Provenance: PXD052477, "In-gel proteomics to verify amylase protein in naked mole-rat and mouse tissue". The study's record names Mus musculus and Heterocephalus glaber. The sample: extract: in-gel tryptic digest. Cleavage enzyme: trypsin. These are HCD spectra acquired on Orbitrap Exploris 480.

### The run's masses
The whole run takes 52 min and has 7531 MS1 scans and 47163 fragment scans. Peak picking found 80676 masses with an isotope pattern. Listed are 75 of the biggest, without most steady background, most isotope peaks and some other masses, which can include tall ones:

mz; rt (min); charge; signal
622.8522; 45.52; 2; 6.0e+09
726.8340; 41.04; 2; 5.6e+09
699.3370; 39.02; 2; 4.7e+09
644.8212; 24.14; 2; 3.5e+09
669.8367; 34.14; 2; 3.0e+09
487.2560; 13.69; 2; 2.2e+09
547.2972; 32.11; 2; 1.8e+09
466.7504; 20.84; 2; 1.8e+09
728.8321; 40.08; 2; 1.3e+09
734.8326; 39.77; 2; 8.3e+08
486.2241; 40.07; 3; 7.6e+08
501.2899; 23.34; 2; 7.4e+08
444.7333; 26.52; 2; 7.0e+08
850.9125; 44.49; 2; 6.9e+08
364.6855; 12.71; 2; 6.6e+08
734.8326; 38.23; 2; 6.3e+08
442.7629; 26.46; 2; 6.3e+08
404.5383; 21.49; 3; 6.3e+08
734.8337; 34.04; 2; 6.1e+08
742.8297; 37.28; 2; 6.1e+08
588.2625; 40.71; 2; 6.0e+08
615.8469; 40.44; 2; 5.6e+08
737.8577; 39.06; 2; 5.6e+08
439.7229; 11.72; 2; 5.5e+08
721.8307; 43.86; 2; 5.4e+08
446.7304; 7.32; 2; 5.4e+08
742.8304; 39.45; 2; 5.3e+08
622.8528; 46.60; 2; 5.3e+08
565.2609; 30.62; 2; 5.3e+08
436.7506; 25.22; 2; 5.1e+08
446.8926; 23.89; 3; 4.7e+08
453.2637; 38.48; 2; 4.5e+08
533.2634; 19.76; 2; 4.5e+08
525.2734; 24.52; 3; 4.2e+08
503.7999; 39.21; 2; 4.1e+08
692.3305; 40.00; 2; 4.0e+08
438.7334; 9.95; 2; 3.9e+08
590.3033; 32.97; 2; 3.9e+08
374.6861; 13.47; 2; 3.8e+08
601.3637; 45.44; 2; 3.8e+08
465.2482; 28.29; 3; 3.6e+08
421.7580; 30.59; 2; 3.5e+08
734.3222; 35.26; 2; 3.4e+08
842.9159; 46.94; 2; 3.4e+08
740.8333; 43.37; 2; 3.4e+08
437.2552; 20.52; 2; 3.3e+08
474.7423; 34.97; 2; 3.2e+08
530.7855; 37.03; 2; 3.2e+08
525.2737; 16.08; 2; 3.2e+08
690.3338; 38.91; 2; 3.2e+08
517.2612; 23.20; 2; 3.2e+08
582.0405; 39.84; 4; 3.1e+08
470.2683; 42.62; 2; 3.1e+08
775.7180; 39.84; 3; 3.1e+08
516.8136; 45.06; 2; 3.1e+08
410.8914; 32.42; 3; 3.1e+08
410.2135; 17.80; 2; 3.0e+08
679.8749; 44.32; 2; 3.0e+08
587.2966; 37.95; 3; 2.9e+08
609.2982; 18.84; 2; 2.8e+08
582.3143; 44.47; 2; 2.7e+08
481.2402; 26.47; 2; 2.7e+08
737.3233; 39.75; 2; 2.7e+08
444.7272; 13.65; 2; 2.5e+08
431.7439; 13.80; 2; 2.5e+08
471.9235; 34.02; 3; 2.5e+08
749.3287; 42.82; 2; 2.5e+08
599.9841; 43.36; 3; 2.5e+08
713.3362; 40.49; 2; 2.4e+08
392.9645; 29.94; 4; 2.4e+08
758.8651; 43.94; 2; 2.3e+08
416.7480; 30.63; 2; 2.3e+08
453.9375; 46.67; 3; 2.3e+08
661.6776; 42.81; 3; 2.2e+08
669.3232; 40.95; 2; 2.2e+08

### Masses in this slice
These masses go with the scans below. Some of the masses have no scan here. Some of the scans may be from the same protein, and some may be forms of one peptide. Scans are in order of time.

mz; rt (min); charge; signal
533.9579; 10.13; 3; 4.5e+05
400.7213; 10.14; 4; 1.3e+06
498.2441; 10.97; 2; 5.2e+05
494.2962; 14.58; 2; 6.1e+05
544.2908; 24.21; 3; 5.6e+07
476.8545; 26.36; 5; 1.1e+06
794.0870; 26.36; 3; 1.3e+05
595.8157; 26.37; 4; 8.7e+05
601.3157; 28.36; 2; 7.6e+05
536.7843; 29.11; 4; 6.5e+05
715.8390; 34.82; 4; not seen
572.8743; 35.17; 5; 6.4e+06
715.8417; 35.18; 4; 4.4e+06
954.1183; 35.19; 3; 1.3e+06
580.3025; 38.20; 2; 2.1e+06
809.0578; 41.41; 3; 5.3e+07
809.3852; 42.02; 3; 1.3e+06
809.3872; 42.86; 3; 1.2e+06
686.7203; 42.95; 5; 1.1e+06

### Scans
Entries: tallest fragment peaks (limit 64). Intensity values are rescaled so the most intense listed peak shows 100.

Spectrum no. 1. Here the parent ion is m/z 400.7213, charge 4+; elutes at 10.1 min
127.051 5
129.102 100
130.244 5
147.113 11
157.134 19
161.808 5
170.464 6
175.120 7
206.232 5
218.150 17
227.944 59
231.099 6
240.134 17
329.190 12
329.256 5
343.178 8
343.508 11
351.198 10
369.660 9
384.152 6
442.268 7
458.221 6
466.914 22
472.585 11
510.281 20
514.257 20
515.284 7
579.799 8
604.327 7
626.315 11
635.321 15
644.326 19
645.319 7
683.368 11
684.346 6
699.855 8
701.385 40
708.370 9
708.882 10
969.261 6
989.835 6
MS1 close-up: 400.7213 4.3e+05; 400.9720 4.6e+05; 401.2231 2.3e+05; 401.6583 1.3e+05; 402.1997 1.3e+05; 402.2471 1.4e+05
Peak assignments:
* 147.11 = y1 +K
* 218.15 = y2 +A
* 604.33 = y5 +EKE
* 701.39 = y6 +P
* 351.20 = y6++
* 515.28 = y9++ +AEK
* 579.80 = y10++ +E
* 644.33 = y11++ +E
* 708.37 = y12++ +K
* 472.59 = y12+++
* 510.28 = y13+++ +L
* 442.27 = b4
* 129.10 = y1-H2O
* 683.37 = y6-H2O
* 635.32 = y11-H2O++
* 699.86 = y12-NH3++
* 157.13 = a2
Call: ALKEEAEKPEKEAK
ID confidence: very strong, 99%
From: Glucosidase 2 subunit beta (Prkcsh, A0AAX6Q576, Heterocephalus glaber)

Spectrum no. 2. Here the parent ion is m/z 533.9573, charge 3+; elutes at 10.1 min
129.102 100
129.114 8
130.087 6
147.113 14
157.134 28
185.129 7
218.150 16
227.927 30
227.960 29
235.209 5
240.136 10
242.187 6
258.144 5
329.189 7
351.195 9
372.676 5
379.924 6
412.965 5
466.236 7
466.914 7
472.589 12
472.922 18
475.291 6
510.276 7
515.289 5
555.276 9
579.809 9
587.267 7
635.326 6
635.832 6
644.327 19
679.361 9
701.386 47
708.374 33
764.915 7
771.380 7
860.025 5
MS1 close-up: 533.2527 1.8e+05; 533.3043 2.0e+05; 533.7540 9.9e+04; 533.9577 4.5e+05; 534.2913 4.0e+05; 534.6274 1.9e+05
Same neutral mass as scan 1, in a different charge state and at about the same time. Recurring here: scan 1's y2, y6, y6++, y9++, y10++, y11++, y12++ and y12+++.
Peak assignments:
* 147.11 = y1 +K
* 218.15 = y2 +A
* 475.29 = y4 +KE
* 701.39 = y6 +PE
* 351.20 = y6++
* 515.29 = y9++ +AEK
* 579.81 = y10++ +E
* 644.33 = y11++ +E
* 708.37 = y12++ +K
* 472.59 = y12+++
* 764.92 = y13++ +L
* 185.13 = b2 +AL
* 129.10 = y1-H2O
* 130.09 = y1-NH3
* 635.33 = y11-H2O++
* 157.13 = a2
* 240.14 = internal KE-H2O
* 242.19 = internal LK
* 258.14 = internal KE
* 555.28 = internal PEKEA
* 472.92 = y12+++ isotope
* 635.83 = y11-H2O++ isotope
Call: ALKEEAEKPEKEAK
ID confidence: very strong, 99%
From: Glucosidase 2 subunit beta (Prkcsh, A0AAX6Q576, Heterocephalus glaber)

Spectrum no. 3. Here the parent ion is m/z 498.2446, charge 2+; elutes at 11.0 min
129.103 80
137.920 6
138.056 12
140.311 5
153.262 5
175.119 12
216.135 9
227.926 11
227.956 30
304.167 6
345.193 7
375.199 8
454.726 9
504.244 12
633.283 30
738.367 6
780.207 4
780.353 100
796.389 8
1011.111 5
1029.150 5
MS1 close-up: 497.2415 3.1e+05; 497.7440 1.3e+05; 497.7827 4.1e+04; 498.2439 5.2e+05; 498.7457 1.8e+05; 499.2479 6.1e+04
Peak assignments:
* 175.12 = y1 +R
* 304.17 = y2 +E
* 375.20 = y3 +A
* 504.24 = y4 +E
* 633.28 = y5 +E
* 780.35 = y6 +F
* 454.73 = y7++ +K
* 216.14 = b2 +SK
* 345.19 = b3-H2O
Call: SKFEEAER
ID confidence: very strong, 99%
From: Glucosidase 2 subunit beta (Prkcsh, A0AAX6Q576, Heterocephalus glaber)

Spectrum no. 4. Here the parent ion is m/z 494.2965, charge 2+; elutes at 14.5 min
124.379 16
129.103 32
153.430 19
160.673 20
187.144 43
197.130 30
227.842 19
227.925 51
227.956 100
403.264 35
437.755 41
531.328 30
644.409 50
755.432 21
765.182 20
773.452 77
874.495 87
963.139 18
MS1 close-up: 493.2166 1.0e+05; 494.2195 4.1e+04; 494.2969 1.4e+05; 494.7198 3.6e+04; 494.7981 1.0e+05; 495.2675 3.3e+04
Peak assignments:
* 403.26 = y4
* 531.33 = y5 +Q
* 644.41 = y6 +L
* 773.45 = y7 +E
* 874.50 = y8 +T
* 437.76 = y8++
* 129.10 = y1-H2O
* 755.43 = y7-H2O
* 197.13 = b2-H2O
* 187.14 = a2
Call: LTELQAGKK
ID confidence: very strong, 99%
From: Glucosidase 2 subunit beta (Prkcsh, A0AAX6Q576, Heterocephalus glaber)

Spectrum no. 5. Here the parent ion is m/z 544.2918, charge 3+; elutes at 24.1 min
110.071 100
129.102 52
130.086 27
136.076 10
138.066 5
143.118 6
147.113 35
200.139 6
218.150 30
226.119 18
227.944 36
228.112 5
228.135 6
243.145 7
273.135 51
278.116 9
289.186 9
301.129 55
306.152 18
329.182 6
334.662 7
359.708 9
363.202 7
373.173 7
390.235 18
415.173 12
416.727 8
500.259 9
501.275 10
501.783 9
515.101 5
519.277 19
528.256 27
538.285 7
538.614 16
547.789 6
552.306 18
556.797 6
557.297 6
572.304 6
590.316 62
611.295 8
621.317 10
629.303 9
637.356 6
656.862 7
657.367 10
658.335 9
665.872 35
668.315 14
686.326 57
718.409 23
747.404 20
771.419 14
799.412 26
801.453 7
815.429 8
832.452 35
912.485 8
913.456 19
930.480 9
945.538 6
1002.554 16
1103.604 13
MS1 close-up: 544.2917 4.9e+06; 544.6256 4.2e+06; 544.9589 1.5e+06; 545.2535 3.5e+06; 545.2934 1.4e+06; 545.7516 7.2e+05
Peak assignments:
* 147.11 = y1 +K
* 218.15 = y2 +A
* 289.19 = y3 +A
* 390.24 = y4 +T
* 519.28 = y5 +E
* 590.32 = y6 +A
* 718.41 = y7 +K
* 359.71 = y7++
* 832.45 = y8 +N
* 416.73 = y8++
* 945.54 = y9 +L
* 1002.55 = y10 +G
* 501.78 = y10++
* 1103.60 = y11 +T
* 552.31 = y11++
* 637.36 = y13++ +GL
* 665.87 = y14++ +G
* 747.40 = y15++ +Y
* 301.13 = b2 +HY
* 415.17 = b4 +GG
* 528.26 = b5 +L
* 629.30 = b6 +T
* 686.33 = b7 +G
* 799.41 = b8 +L
* 913.46 = b9 +N
* 556.80 = b11++ +KA
* 621.32 = b12++ +E
* 129.10 = y1-H2O
* 130.09 = y1-NH3
* 200.14 = y2-H2O
* 572.30 = y6-H2O
* 815.43 = y8-NH3
* 656.86 = y14-H2O++
* 611.30 = b6-H2O
* 306.15 = b6-H2O++
* 668.32 = b7-H2O
* 334.66 = b7-H2O++
* 547.79 = b11-H2O++
* 273.14 = a2
* 500.26 = a5
* 658.34 = a7
* 771.42 = a8
* 538.29 = prec-H2O+++
* 538.61 = prec-NH3+++
* 228.14 = internal LN
* 243.15 = internal NK
* 329.18 = internal KAE
* 373.17 = internal AETA
* 110.07 = imm(H)
* 136.08 = imm(Y)
* 557.30 = b11++ isotope
* 657.37 = y14-H2O++ isotope
Call: HYGGLTGLNKAETAAK
ID confidence: very strong, 99%
From: Phosphoglycerate mutase 1 (Pgam1, Q9DBJ1, Mus musculus) (or a close relative)

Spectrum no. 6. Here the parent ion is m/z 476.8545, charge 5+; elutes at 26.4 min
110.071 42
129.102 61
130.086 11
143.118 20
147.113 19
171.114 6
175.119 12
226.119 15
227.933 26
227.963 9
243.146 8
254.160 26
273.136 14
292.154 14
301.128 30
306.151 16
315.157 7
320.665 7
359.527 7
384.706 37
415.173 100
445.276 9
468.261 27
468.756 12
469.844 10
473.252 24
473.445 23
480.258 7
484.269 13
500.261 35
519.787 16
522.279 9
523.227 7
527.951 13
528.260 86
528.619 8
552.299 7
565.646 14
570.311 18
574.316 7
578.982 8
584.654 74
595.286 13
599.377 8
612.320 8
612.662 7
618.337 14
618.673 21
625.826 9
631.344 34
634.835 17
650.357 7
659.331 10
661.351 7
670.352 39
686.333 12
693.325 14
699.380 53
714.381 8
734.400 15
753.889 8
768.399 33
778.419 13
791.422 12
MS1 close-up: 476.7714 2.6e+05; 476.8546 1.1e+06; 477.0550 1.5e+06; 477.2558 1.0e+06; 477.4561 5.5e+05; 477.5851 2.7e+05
Compared with scan 5, this peptide measures about 749.38 Da heavier. Recurring here: that scan's b2, b4, b5, b7 and y1. Shifted by that mass, divided by the ion's charge: scan 5's y7++ to 734.40 (y14++ here), y8++ to 791.42 (y15++ here).
Peak assignments:
* 147.11 = y1 +K
* 445.28 = y4 +AQV
* 574.32 = y5 +E
* 631.34 = y6 +G
* 768.40 = y7 +H
* 384.71 = y7++
* 484.27 = y9++ +AK
* 519.79 = y10++ +A
* 570.31 = y11++ +T
* 634.84 = y12++ +E
* 670.35 = y13++ +A
* 734.40 = y14++ +K
* 791.42 = y15++ +N
* 527.95 = y15+++
* 565.65 = y16+++ +L
* 584.65 = y17+++ +G
* 618.34 = y18+++ +T
* 301.13 = b2 +HY
* 415.17 = b4 +GG
* 528.26 = b5 +L
* 315.16 = b6++ +T
* 686.33 = b7 +G
* 129.10 = y1-H2O
* 130.09 = y1-NH3
* 625.83 = y12-H2O++
* 661.35 = y13-H2O++
* 306.15 = b6-H2O++
* 612.32 = b12-H2O++
* 273.14 = a2
* 500.26 = a5
* 473.25 = prec-H2O^5
* 473.45 = prec-NH3^5
* 143.12 = internal GL-CO
* 171.11 = internal GL
* 243.15 = internal NK
* 110.07 = imm(H)
* 618.67 = y18+++ isotope
Call: HYGGLTGLNKAETAAKHGEAQVK
ID confidence: very strong, 99%
From: Phosphoglycerate mutase 1 (Pgam1, Q9DBJ1, Mus musculus)

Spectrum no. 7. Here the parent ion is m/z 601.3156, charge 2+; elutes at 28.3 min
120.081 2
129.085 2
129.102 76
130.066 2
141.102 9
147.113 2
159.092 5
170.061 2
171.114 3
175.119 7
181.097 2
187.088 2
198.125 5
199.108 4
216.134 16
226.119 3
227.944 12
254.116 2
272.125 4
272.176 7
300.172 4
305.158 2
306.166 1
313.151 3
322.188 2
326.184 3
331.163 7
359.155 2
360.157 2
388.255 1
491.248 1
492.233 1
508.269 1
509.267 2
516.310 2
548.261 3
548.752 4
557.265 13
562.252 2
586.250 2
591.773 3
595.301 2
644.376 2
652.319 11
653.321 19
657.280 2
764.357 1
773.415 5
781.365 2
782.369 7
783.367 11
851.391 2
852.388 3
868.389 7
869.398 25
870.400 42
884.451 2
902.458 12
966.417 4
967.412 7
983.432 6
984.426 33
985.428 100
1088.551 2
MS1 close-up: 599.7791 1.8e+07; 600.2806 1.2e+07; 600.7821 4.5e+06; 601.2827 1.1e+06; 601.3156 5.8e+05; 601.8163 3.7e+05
Peak assignments:
* 147.11 = y1 +K
* 388.26 = y4 +AAV
* 516.31 = y5 +Q
* 644.38 = y6 +Q
* 773.42 = y7 +E
* 902.46 = y8 +E
* 1088.55 = y9 +W
* 300.17 = b2 +LW
* 129.10 = y1-H2O
* 884.45 = y8-H2O
* 868.39 = b7-NH3
* 272.18 = a2
* 159.09 = imm(W)
Call: LWEEQQAAVK
ID confidence: strong, 90%
From: Glucosidase 2 subunit beta (Prkcsh, A0AAX6Q576, Heterocephalus glaber)

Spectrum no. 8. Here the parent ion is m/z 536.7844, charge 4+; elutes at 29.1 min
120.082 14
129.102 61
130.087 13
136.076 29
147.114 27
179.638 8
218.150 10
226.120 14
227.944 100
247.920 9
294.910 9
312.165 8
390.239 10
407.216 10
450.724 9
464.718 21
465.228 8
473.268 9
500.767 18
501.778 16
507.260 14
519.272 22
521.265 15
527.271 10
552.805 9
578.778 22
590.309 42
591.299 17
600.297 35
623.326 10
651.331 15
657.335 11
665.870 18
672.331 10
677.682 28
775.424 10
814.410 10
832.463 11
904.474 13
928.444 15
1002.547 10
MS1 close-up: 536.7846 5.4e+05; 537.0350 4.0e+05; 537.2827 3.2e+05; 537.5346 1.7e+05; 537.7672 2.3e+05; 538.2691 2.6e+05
Against scan 5, this peptide measures about 513.25 Da heavier. The peaks in common include that scan's y2, y4, y5, y6, y8, y10, y10++ and y14++. Shifted by that mass: that scan's b4 to 928.44 (b8 here).
Peak assignments:
* 147.11 = y1 +K
* 218.15 = y2 +A
* 390.24 = y4 +TA
* 519.27 = y5 +E
* 590.31 = y6 +A
* 832.46 = y8 +NK
* 473.27 = y9++ +L
* 1002.55 = y10 +G
* 501.78 = y10++
* 665.87 = y14++
* 677.68 = y19+++
* 651.33 = b5
* 928.44 = b8 +YGG
* 464.72 = b8++
* 521.27 = b9++ +L
* 600.30 = b11++ +TG
* 129.10 = y1-H2O
* 130.09 = y1-NH3
* 591.30 = b11-H2O++
* 623.33 = a5
* 136.08 = imm(Y)
Call: LN[Deamidated]ERHYGGLTGLNKAETAAK
ID confidence: strong, 90%
From: Phosphoglycerate mutase 1 (Pgam1, Q9DBJ1, Mus musculus) (or a close relative)

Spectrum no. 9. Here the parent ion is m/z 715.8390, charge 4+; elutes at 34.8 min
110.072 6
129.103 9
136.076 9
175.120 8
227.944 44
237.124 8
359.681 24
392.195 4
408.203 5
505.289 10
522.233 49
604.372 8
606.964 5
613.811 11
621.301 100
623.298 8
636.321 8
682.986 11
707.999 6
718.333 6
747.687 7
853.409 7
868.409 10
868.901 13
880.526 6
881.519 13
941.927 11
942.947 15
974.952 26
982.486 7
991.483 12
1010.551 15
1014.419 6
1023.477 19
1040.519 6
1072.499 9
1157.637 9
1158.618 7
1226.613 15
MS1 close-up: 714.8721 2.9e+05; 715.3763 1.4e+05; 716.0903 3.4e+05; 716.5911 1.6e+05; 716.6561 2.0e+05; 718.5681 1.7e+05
Peak assignments:
* 175.12 = y1 +R
* 982.49 = y8
* 1226.61 = y10 +PF
* 613.81 = y10++
* 974.95 = y16++
* 1023.48 = y17++ +P
* 522.23 = b4
* 621.30 = b5 +V
* 359.68 = b6++ +P
* 408.20 = b7++ +P
* 942.95 = y16-CH4SO++
* 991.48 = y17-CH4SO++
* 110.07 = imm(H)
* 136.08 = imm(Y)
Call: RSYDVPPPPM[Oxidation]EPDHPFYSNISKDR
ID confidence: strong, 90%
From: Phosphoglycerate mutase 1 (Pgam1, Q9DBJ1, Mus musculus)

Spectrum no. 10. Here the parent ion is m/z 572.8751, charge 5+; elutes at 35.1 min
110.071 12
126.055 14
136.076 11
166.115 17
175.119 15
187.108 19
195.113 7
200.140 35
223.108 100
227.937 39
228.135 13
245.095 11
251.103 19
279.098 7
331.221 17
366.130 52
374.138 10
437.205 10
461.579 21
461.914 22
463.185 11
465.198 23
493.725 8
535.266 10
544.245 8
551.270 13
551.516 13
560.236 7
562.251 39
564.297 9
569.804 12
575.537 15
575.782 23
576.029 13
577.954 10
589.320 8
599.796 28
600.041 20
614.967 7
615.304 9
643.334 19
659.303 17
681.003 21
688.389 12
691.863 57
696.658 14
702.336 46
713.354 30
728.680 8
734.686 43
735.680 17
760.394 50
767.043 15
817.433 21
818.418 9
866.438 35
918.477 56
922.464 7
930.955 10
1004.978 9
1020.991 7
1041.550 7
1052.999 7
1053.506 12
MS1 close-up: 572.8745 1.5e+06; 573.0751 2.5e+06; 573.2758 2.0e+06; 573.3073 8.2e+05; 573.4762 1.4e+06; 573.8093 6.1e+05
Peak assignments:
* 175.12 = y1 +R
* 331.22 = y2 +R
* 166.12 = y2++
* 569.80 = y9++
* 643.33 = y10++ +F
* 691.86 = y11++ +P
* 461.58 = y11+++
* 760.39 = y12++ +H
* 866.44 = y14++ +PD
* 577.95 = y14+++
* 930.96 = y15++ +E
* 1053.00 = y17++ +PM[Oxidation]
* 702.34 = y17+++
* 734.69 = y18+++ +P
* 767.04 = y19+++ +P
* 251.10 = b2 +SY
* 366.13 = b3 +D
* 465.20 = b4 +V
* 562.25 = b5 +P
* 659.30 = b6 +P
* 544.25 = b5-H2O
* 223.11 = a2
* 437.21 = a4
* 195.11 = internal PP
* 200.14 = internal NI-CO
* 228.14 = internal NI
* 245.10 = internal PM[Oxidation]
* 279.10 = internal YD
* 374.14 = internal PM[Oxidation]E
* 110.07 = imm(H)
* 136.08 = imm(Y)
* 461.91 = y11+++ isotope
* 1053.51 = y17++ isotope
Call: SYDVPPPPM[Oxidation]EPDHPFYSNISKDRR
ID confidence: very strong, 99%
From: Phosphoglycerate mutase 1 (Pgam1, Q9DBJ1, Mus musculus)

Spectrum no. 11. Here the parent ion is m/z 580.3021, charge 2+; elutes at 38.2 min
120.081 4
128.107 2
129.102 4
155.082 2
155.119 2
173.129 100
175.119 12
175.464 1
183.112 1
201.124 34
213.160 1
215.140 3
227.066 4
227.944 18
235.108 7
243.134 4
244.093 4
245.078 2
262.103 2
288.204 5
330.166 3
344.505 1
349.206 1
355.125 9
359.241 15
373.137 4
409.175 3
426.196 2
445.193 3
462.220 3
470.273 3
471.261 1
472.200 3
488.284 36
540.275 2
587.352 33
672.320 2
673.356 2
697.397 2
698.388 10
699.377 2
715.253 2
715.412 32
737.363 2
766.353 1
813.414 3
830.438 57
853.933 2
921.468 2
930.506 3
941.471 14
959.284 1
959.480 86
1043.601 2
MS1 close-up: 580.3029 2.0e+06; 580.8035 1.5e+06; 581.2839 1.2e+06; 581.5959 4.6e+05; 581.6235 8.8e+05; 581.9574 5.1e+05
Peak assignments:
* 175.12 = y1 +R
* 288.20 = y2 +L
* 359.24 = y3 +A
* 488.28 = y4 +E
* 587.35 = y5 +V
* 715.41 = y6 +Q
* 830.44 = y7 +D
* 959.48 = y8 +E
* 201.12 = b2 +SL
* 330.17 = b3 +E
* 445.19 = b4 +D
* 672.32 = b6 +QV
* 470.27 = y4-H2O
* 471.26 = y4-NH3
* 697.40 = y6-H2O
* 698.39 = y6-NH3
* 349.21 = y6-H2O++
* 813.41 = y7-NH3
* 941.47 = y8-H2O
* 183.11 = b2-H2O
* 173.13 = a2
* 215.14 = internal LE-CO
* 227.07 = internal ED-H2O
* 243.13 = internal LE
* 244.09 = internal DQ
* 245.08 = internal ED
* 355.13 = internal EDQ-H2O
* 373.14 = internal EDQ
Call: SLEDQVEALR
ID confidence: very strong, 99%
From: Glucosidase 2 subunit beta (Prkcsh, A0AAX6Q576, Heterocephalus glaber)

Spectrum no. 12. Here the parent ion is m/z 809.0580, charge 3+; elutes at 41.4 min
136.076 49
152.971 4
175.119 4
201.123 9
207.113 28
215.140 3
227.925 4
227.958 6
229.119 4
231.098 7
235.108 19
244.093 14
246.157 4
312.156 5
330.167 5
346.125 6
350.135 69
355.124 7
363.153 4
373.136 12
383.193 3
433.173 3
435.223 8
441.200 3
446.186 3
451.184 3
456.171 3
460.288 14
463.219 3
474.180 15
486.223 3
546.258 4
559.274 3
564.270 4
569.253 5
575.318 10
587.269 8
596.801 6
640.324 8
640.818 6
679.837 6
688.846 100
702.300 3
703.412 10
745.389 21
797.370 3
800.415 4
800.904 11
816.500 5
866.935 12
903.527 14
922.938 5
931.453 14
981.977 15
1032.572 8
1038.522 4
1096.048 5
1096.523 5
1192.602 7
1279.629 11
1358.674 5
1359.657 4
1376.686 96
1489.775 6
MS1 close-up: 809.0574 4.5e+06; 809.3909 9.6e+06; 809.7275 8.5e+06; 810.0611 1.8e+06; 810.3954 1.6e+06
Peak assignments:
* 175.12 = y1 +R
* 246.16 = y2 +A
* 460.29 = y4 +TI
* 575.32 = y5 +D
* 703.41 = y6 +K
* 816.50 = y7 +L
* 903.53 = y8 +S
* 1032.57 = y9 +E
* 1192.60 = y10 +C[Carbamidomethyl]
* 596.80 = y10++
* 1279.63 = y11 +S
* 640.32 = y11++
* 1376.69 = y12 +P
* 688.85 = y12++
* 1489.78 = y13 +L
* 745.39 = y13++
* 866.94 = y15++ +DQ
* 931.45 = y16++ +E
* 981.98 = y17++ +T
* 1038.52 = y18++ +L
* 235.11 = b2 +YA
* 350.14 = b3 +D
* 463.22 = b4 +L
* 564.27 = b5 +T
* 1358.67 = y12-H2O
* 1359.66 = y12-NH3
* 679.84 = y12-H2O++
* 800.42 = y14-H2O++
* 800.90 = y14-NH3++
* 922.94 = y16-NH3++
* 546.26 = b5-H2O
* 207.11 = a2
* 435.22 = a4
* 201.12 = internal SL
* 215.14 = internal LT
* 229.12 = internal DL
* 231.10 = internal TE
* 244.09 = internal DQ
* 312.16 = internal DLT-H2O
* 330.17 = internal DLT
* 346.13 = internal TED
* 355.12 = internal EDQ-H2O
* 373.14 = internal EDQ
* 486.22 = internal EDQL
* 136.08 = imm(Y)
Call: YADLTEDQLPSC[Carbamidomethyl]ESLKDTIAR
ID confidence: very strong, 99%
From: Phosphoglycerate mutase 1 (Pgam1, Q9DBJ1, Mus musculus)

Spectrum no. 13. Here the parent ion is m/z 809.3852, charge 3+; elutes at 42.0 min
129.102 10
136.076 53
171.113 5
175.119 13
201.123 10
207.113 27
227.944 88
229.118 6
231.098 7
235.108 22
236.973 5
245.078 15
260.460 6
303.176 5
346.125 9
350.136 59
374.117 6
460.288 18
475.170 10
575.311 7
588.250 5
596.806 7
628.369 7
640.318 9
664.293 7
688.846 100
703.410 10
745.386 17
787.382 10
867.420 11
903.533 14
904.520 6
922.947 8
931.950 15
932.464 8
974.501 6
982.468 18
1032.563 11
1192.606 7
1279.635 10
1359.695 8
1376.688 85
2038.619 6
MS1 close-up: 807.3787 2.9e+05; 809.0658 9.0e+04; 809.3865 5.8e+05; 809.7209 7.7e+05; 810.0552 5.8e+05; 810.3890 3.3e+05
Relative to scan 12, the neutral mass is about 0.98 Da heavier. The peaks in common include scan 12's y9, y10, y10++, y11, y11++, y12, y12++ and y13++. Shifted by that mass, divided by the ion's charge: scan 12's y15++ to 867.42, y16++ to 931.95, y17++ to 982.47.
Peak assignments:
* 175.12 = y1 +R
* 460.29 = y4 +TIA
* 575.31 = y5 +D
* 703.41 = y6 +K
* 903.53 = y8 +SL
* 1032.56 = y9 +E
* 1192.61 = y10 +C[Carbamidomethyl]
* 596.81 = y10++
* 1279.64 = y11 +S
* 640.32 = y11++
* 1376.69 = y12 +P
* 688.85 = y12++
* 745.39 = y13++ +L
* 867.42 = y15++ +DQ[Deamidated]
* 931.95 = y16++ +E
* 982.47 = y17++ +T
* 235.11 = b2 +YA
* 350.14 = b3 +D
* 922.95 = y16-H2O++
* 207.11 = a2
* 201.12 = internal SL
* 229.12 = internal DL
* 231.10 = internal TE
* 245.08 = internal ED
* 346.13 = internal TED
* 374.12 = internal EDQ[Deamidated]
* 475.17 = internal TEDQ[Deamidated]
* 136.08 = imm(Y)
Call: YADLTEDQ[Deamidated]LPSC[Carbamidomethyl]ESLKDTIAR
ID confidence: strong, 95%
From: Phosphoglycerate mutase 1 (Pgam1, Q9DBJ1, Mus musculus)

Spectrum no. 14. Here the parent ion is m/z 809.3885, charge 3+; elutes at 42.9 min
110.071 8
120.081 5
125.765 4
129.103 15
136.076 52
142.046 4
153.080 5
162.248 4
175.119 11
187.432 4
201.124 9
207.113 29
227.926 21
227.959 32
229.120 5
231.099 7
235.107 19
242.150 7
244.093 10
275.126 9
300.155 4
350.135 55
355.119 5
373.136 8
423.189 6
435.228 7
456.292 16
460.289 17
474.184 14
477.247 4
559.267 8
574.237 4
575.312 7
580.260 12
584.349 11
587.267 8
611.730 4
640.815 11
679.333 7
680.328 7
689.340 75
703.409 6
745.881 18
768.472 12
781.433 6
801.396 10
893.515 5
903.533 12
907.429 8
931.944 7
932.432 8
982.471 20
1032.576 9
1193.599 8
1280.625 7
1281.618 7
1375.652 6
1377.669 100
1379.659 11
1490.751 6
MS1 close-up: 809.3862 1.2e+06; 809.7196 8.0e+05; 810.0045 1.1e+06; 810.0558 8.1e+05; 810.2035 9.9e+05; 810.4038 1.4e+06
Peak assignments: no assignments
Call: no confident match

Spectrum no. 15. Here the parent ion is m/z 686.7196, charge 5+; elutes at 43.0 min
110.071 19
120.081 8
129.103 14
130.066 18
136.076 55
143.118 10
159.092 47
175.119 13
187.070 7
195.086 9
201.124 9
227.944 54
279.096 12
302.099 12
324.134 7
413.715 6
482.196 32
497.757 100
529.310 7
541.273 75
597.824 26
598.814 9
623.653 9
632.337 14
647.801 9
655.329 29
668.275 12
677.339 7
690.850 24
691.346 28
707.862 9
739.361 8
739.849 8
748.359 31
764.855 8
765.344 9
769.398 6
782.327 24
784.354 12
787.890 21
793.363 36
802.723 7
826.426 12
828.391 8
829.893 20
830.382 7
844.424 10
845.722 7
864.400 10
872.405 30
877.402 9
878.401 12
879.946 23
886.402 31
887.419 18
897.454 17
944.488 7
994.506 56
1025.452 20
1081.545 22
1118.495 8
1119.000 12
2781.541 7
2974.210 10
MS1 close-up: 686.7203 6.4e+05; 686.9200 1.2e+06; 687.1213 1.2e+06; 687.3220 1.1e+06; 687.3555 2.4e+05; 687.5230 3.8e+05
Peak assignments:
* 175.12 = y1 +R
* 632.34 = y5
* 769.40 = y6 +H
* 826.43 = y7 +G
* 413.72 = y7++
* 897.45 = y8 +A
* 994.51 = y9 +P
* 497.76 = y9++
* 1081.55 = y10 +S
* 541.27 = y10++
* 597.82 = y11++ +L
* 655.33 = y12++ +D
* 690.85 = y13++ +A
* 748.36 = y14++ +D
* 829.89 = y15++ +Y
* 802.72 = y21+++
* 845.72 = y22+++ +E
* 195.09 = b2 +HG
* 324.13 = b3 +E
* 482.20 = b5 +SA
* 668.28 = b6 +W
* 782.33 = b7 +N
* 647.80 = b11++
* 764.86 = b13++ +FS
* 793.36 = b14++ +G
* 886.40 = b15++ +W
* 1025.45 = b17++ +YD
* 1118.50 = b19++ +AD
* 739.36 = y14-H2O++
* 739.85 = y14-NH3++
* 877.40 = b8-H2O
* 784.35 = b14-H2O++
* 187.07 = internal GE
* 201.12 = internal LS
* 279.10 = internal YD
* 302.10 = internal DAD
* 110.07 = imm(H)
* 120.08 = imm(F)
* 136.08 = imm(Y)
* 159.09 = imm(W)
* 691.35 = y13++ isotope
* 1119.00 = b19++ isotope
Call: HGESAWNLENRFSGWYDADLSPAGHEEAKR
ID confidence: very strong, 99%
From: Phosphoglycerate mutase 1 (Pgam1, Q9DBJ1, Mus musculus)

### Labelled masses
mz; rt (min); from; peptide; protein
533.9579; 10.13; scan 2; ALKEEAEKPEKEAK; Prkcsh
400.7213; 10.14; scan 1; ALKEEAEKPEKEAK; Prkcsh
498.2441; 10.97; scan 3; SKFEEAER; Prkcsh
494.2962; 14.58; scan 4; LTELQAGKK; Prkcsh
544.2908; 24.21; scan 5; HYGGLTGLNKAETAAK; Pgam1 (or a close relative)
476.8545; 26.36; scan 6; HYGGLTGLNKAETAAKHGEAQVK; Pgam1
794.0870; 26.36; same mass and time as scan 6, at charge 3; HYGGLTGLNKAETAAKHGEAQVK; Pgam1
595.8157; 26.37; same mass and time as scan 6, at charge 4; HYGGLTGLNKAETAAKHGEAQVK; Pgam1
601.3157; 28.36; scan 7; LWEEQQAAVK; Prkcsh
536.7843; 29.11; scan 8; LN[Deamidated]ERHYGGLTGLNKAETAAK; Pgam1 (or a close relative)
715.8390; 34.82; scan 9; RSYDVPPPPM[Oxidation]EPDHPFYSNISKDR; Pgam1
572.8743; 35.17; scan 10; SYDVPPPPM[Oxidation]EPDHPFYSNISKDRR; Pgam1
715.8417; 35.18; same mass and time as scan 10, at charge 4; SYDVPPPPM[Oxidation]EPDHPFYSNISKDRR; Pgam1
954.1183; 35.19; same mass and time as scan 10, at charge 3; SYDVPPPPM[Oxidation]EPDHPFYSNISKDRR; Pgam1
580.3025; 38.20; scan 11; SLEDQVEALR; Prkcsh
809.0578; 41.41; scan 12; YADLTEDQLPSC[Carbamidomethyl]ESLKDTIAR; Pgam1
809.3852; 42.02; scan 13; YADLTEDQ[Deamidated]LPSC[Carbamidomethyl]ESLKDTIAR; Pgam1
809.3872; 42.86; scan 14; no label; -
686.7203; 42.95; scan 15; HGESAWNLENRFSGWYDADLSPAGHEEAKR; Pgam1

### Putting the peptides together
- Scans 1, 2, 3, 4, 7 and 11: 5 peptides of Glucosidase 2 subunit beta (Prkcsh, A0AAX6Q576, Heterocephalus glaber). These scans cover residues 159-191, 197-206 and 380-387 of its 533 residues.
- Scans 5, 6, 8, 9, 10, 12, 13 and 15: 7 peptides of Phosphoglycerate mutase 1 (Pgam1, Q9DBJ1, Mus musculus). These scans cover residues 11-40, 87-113 and 117-162 of its 254 residues. 2 of the peptides could also come from a close relative.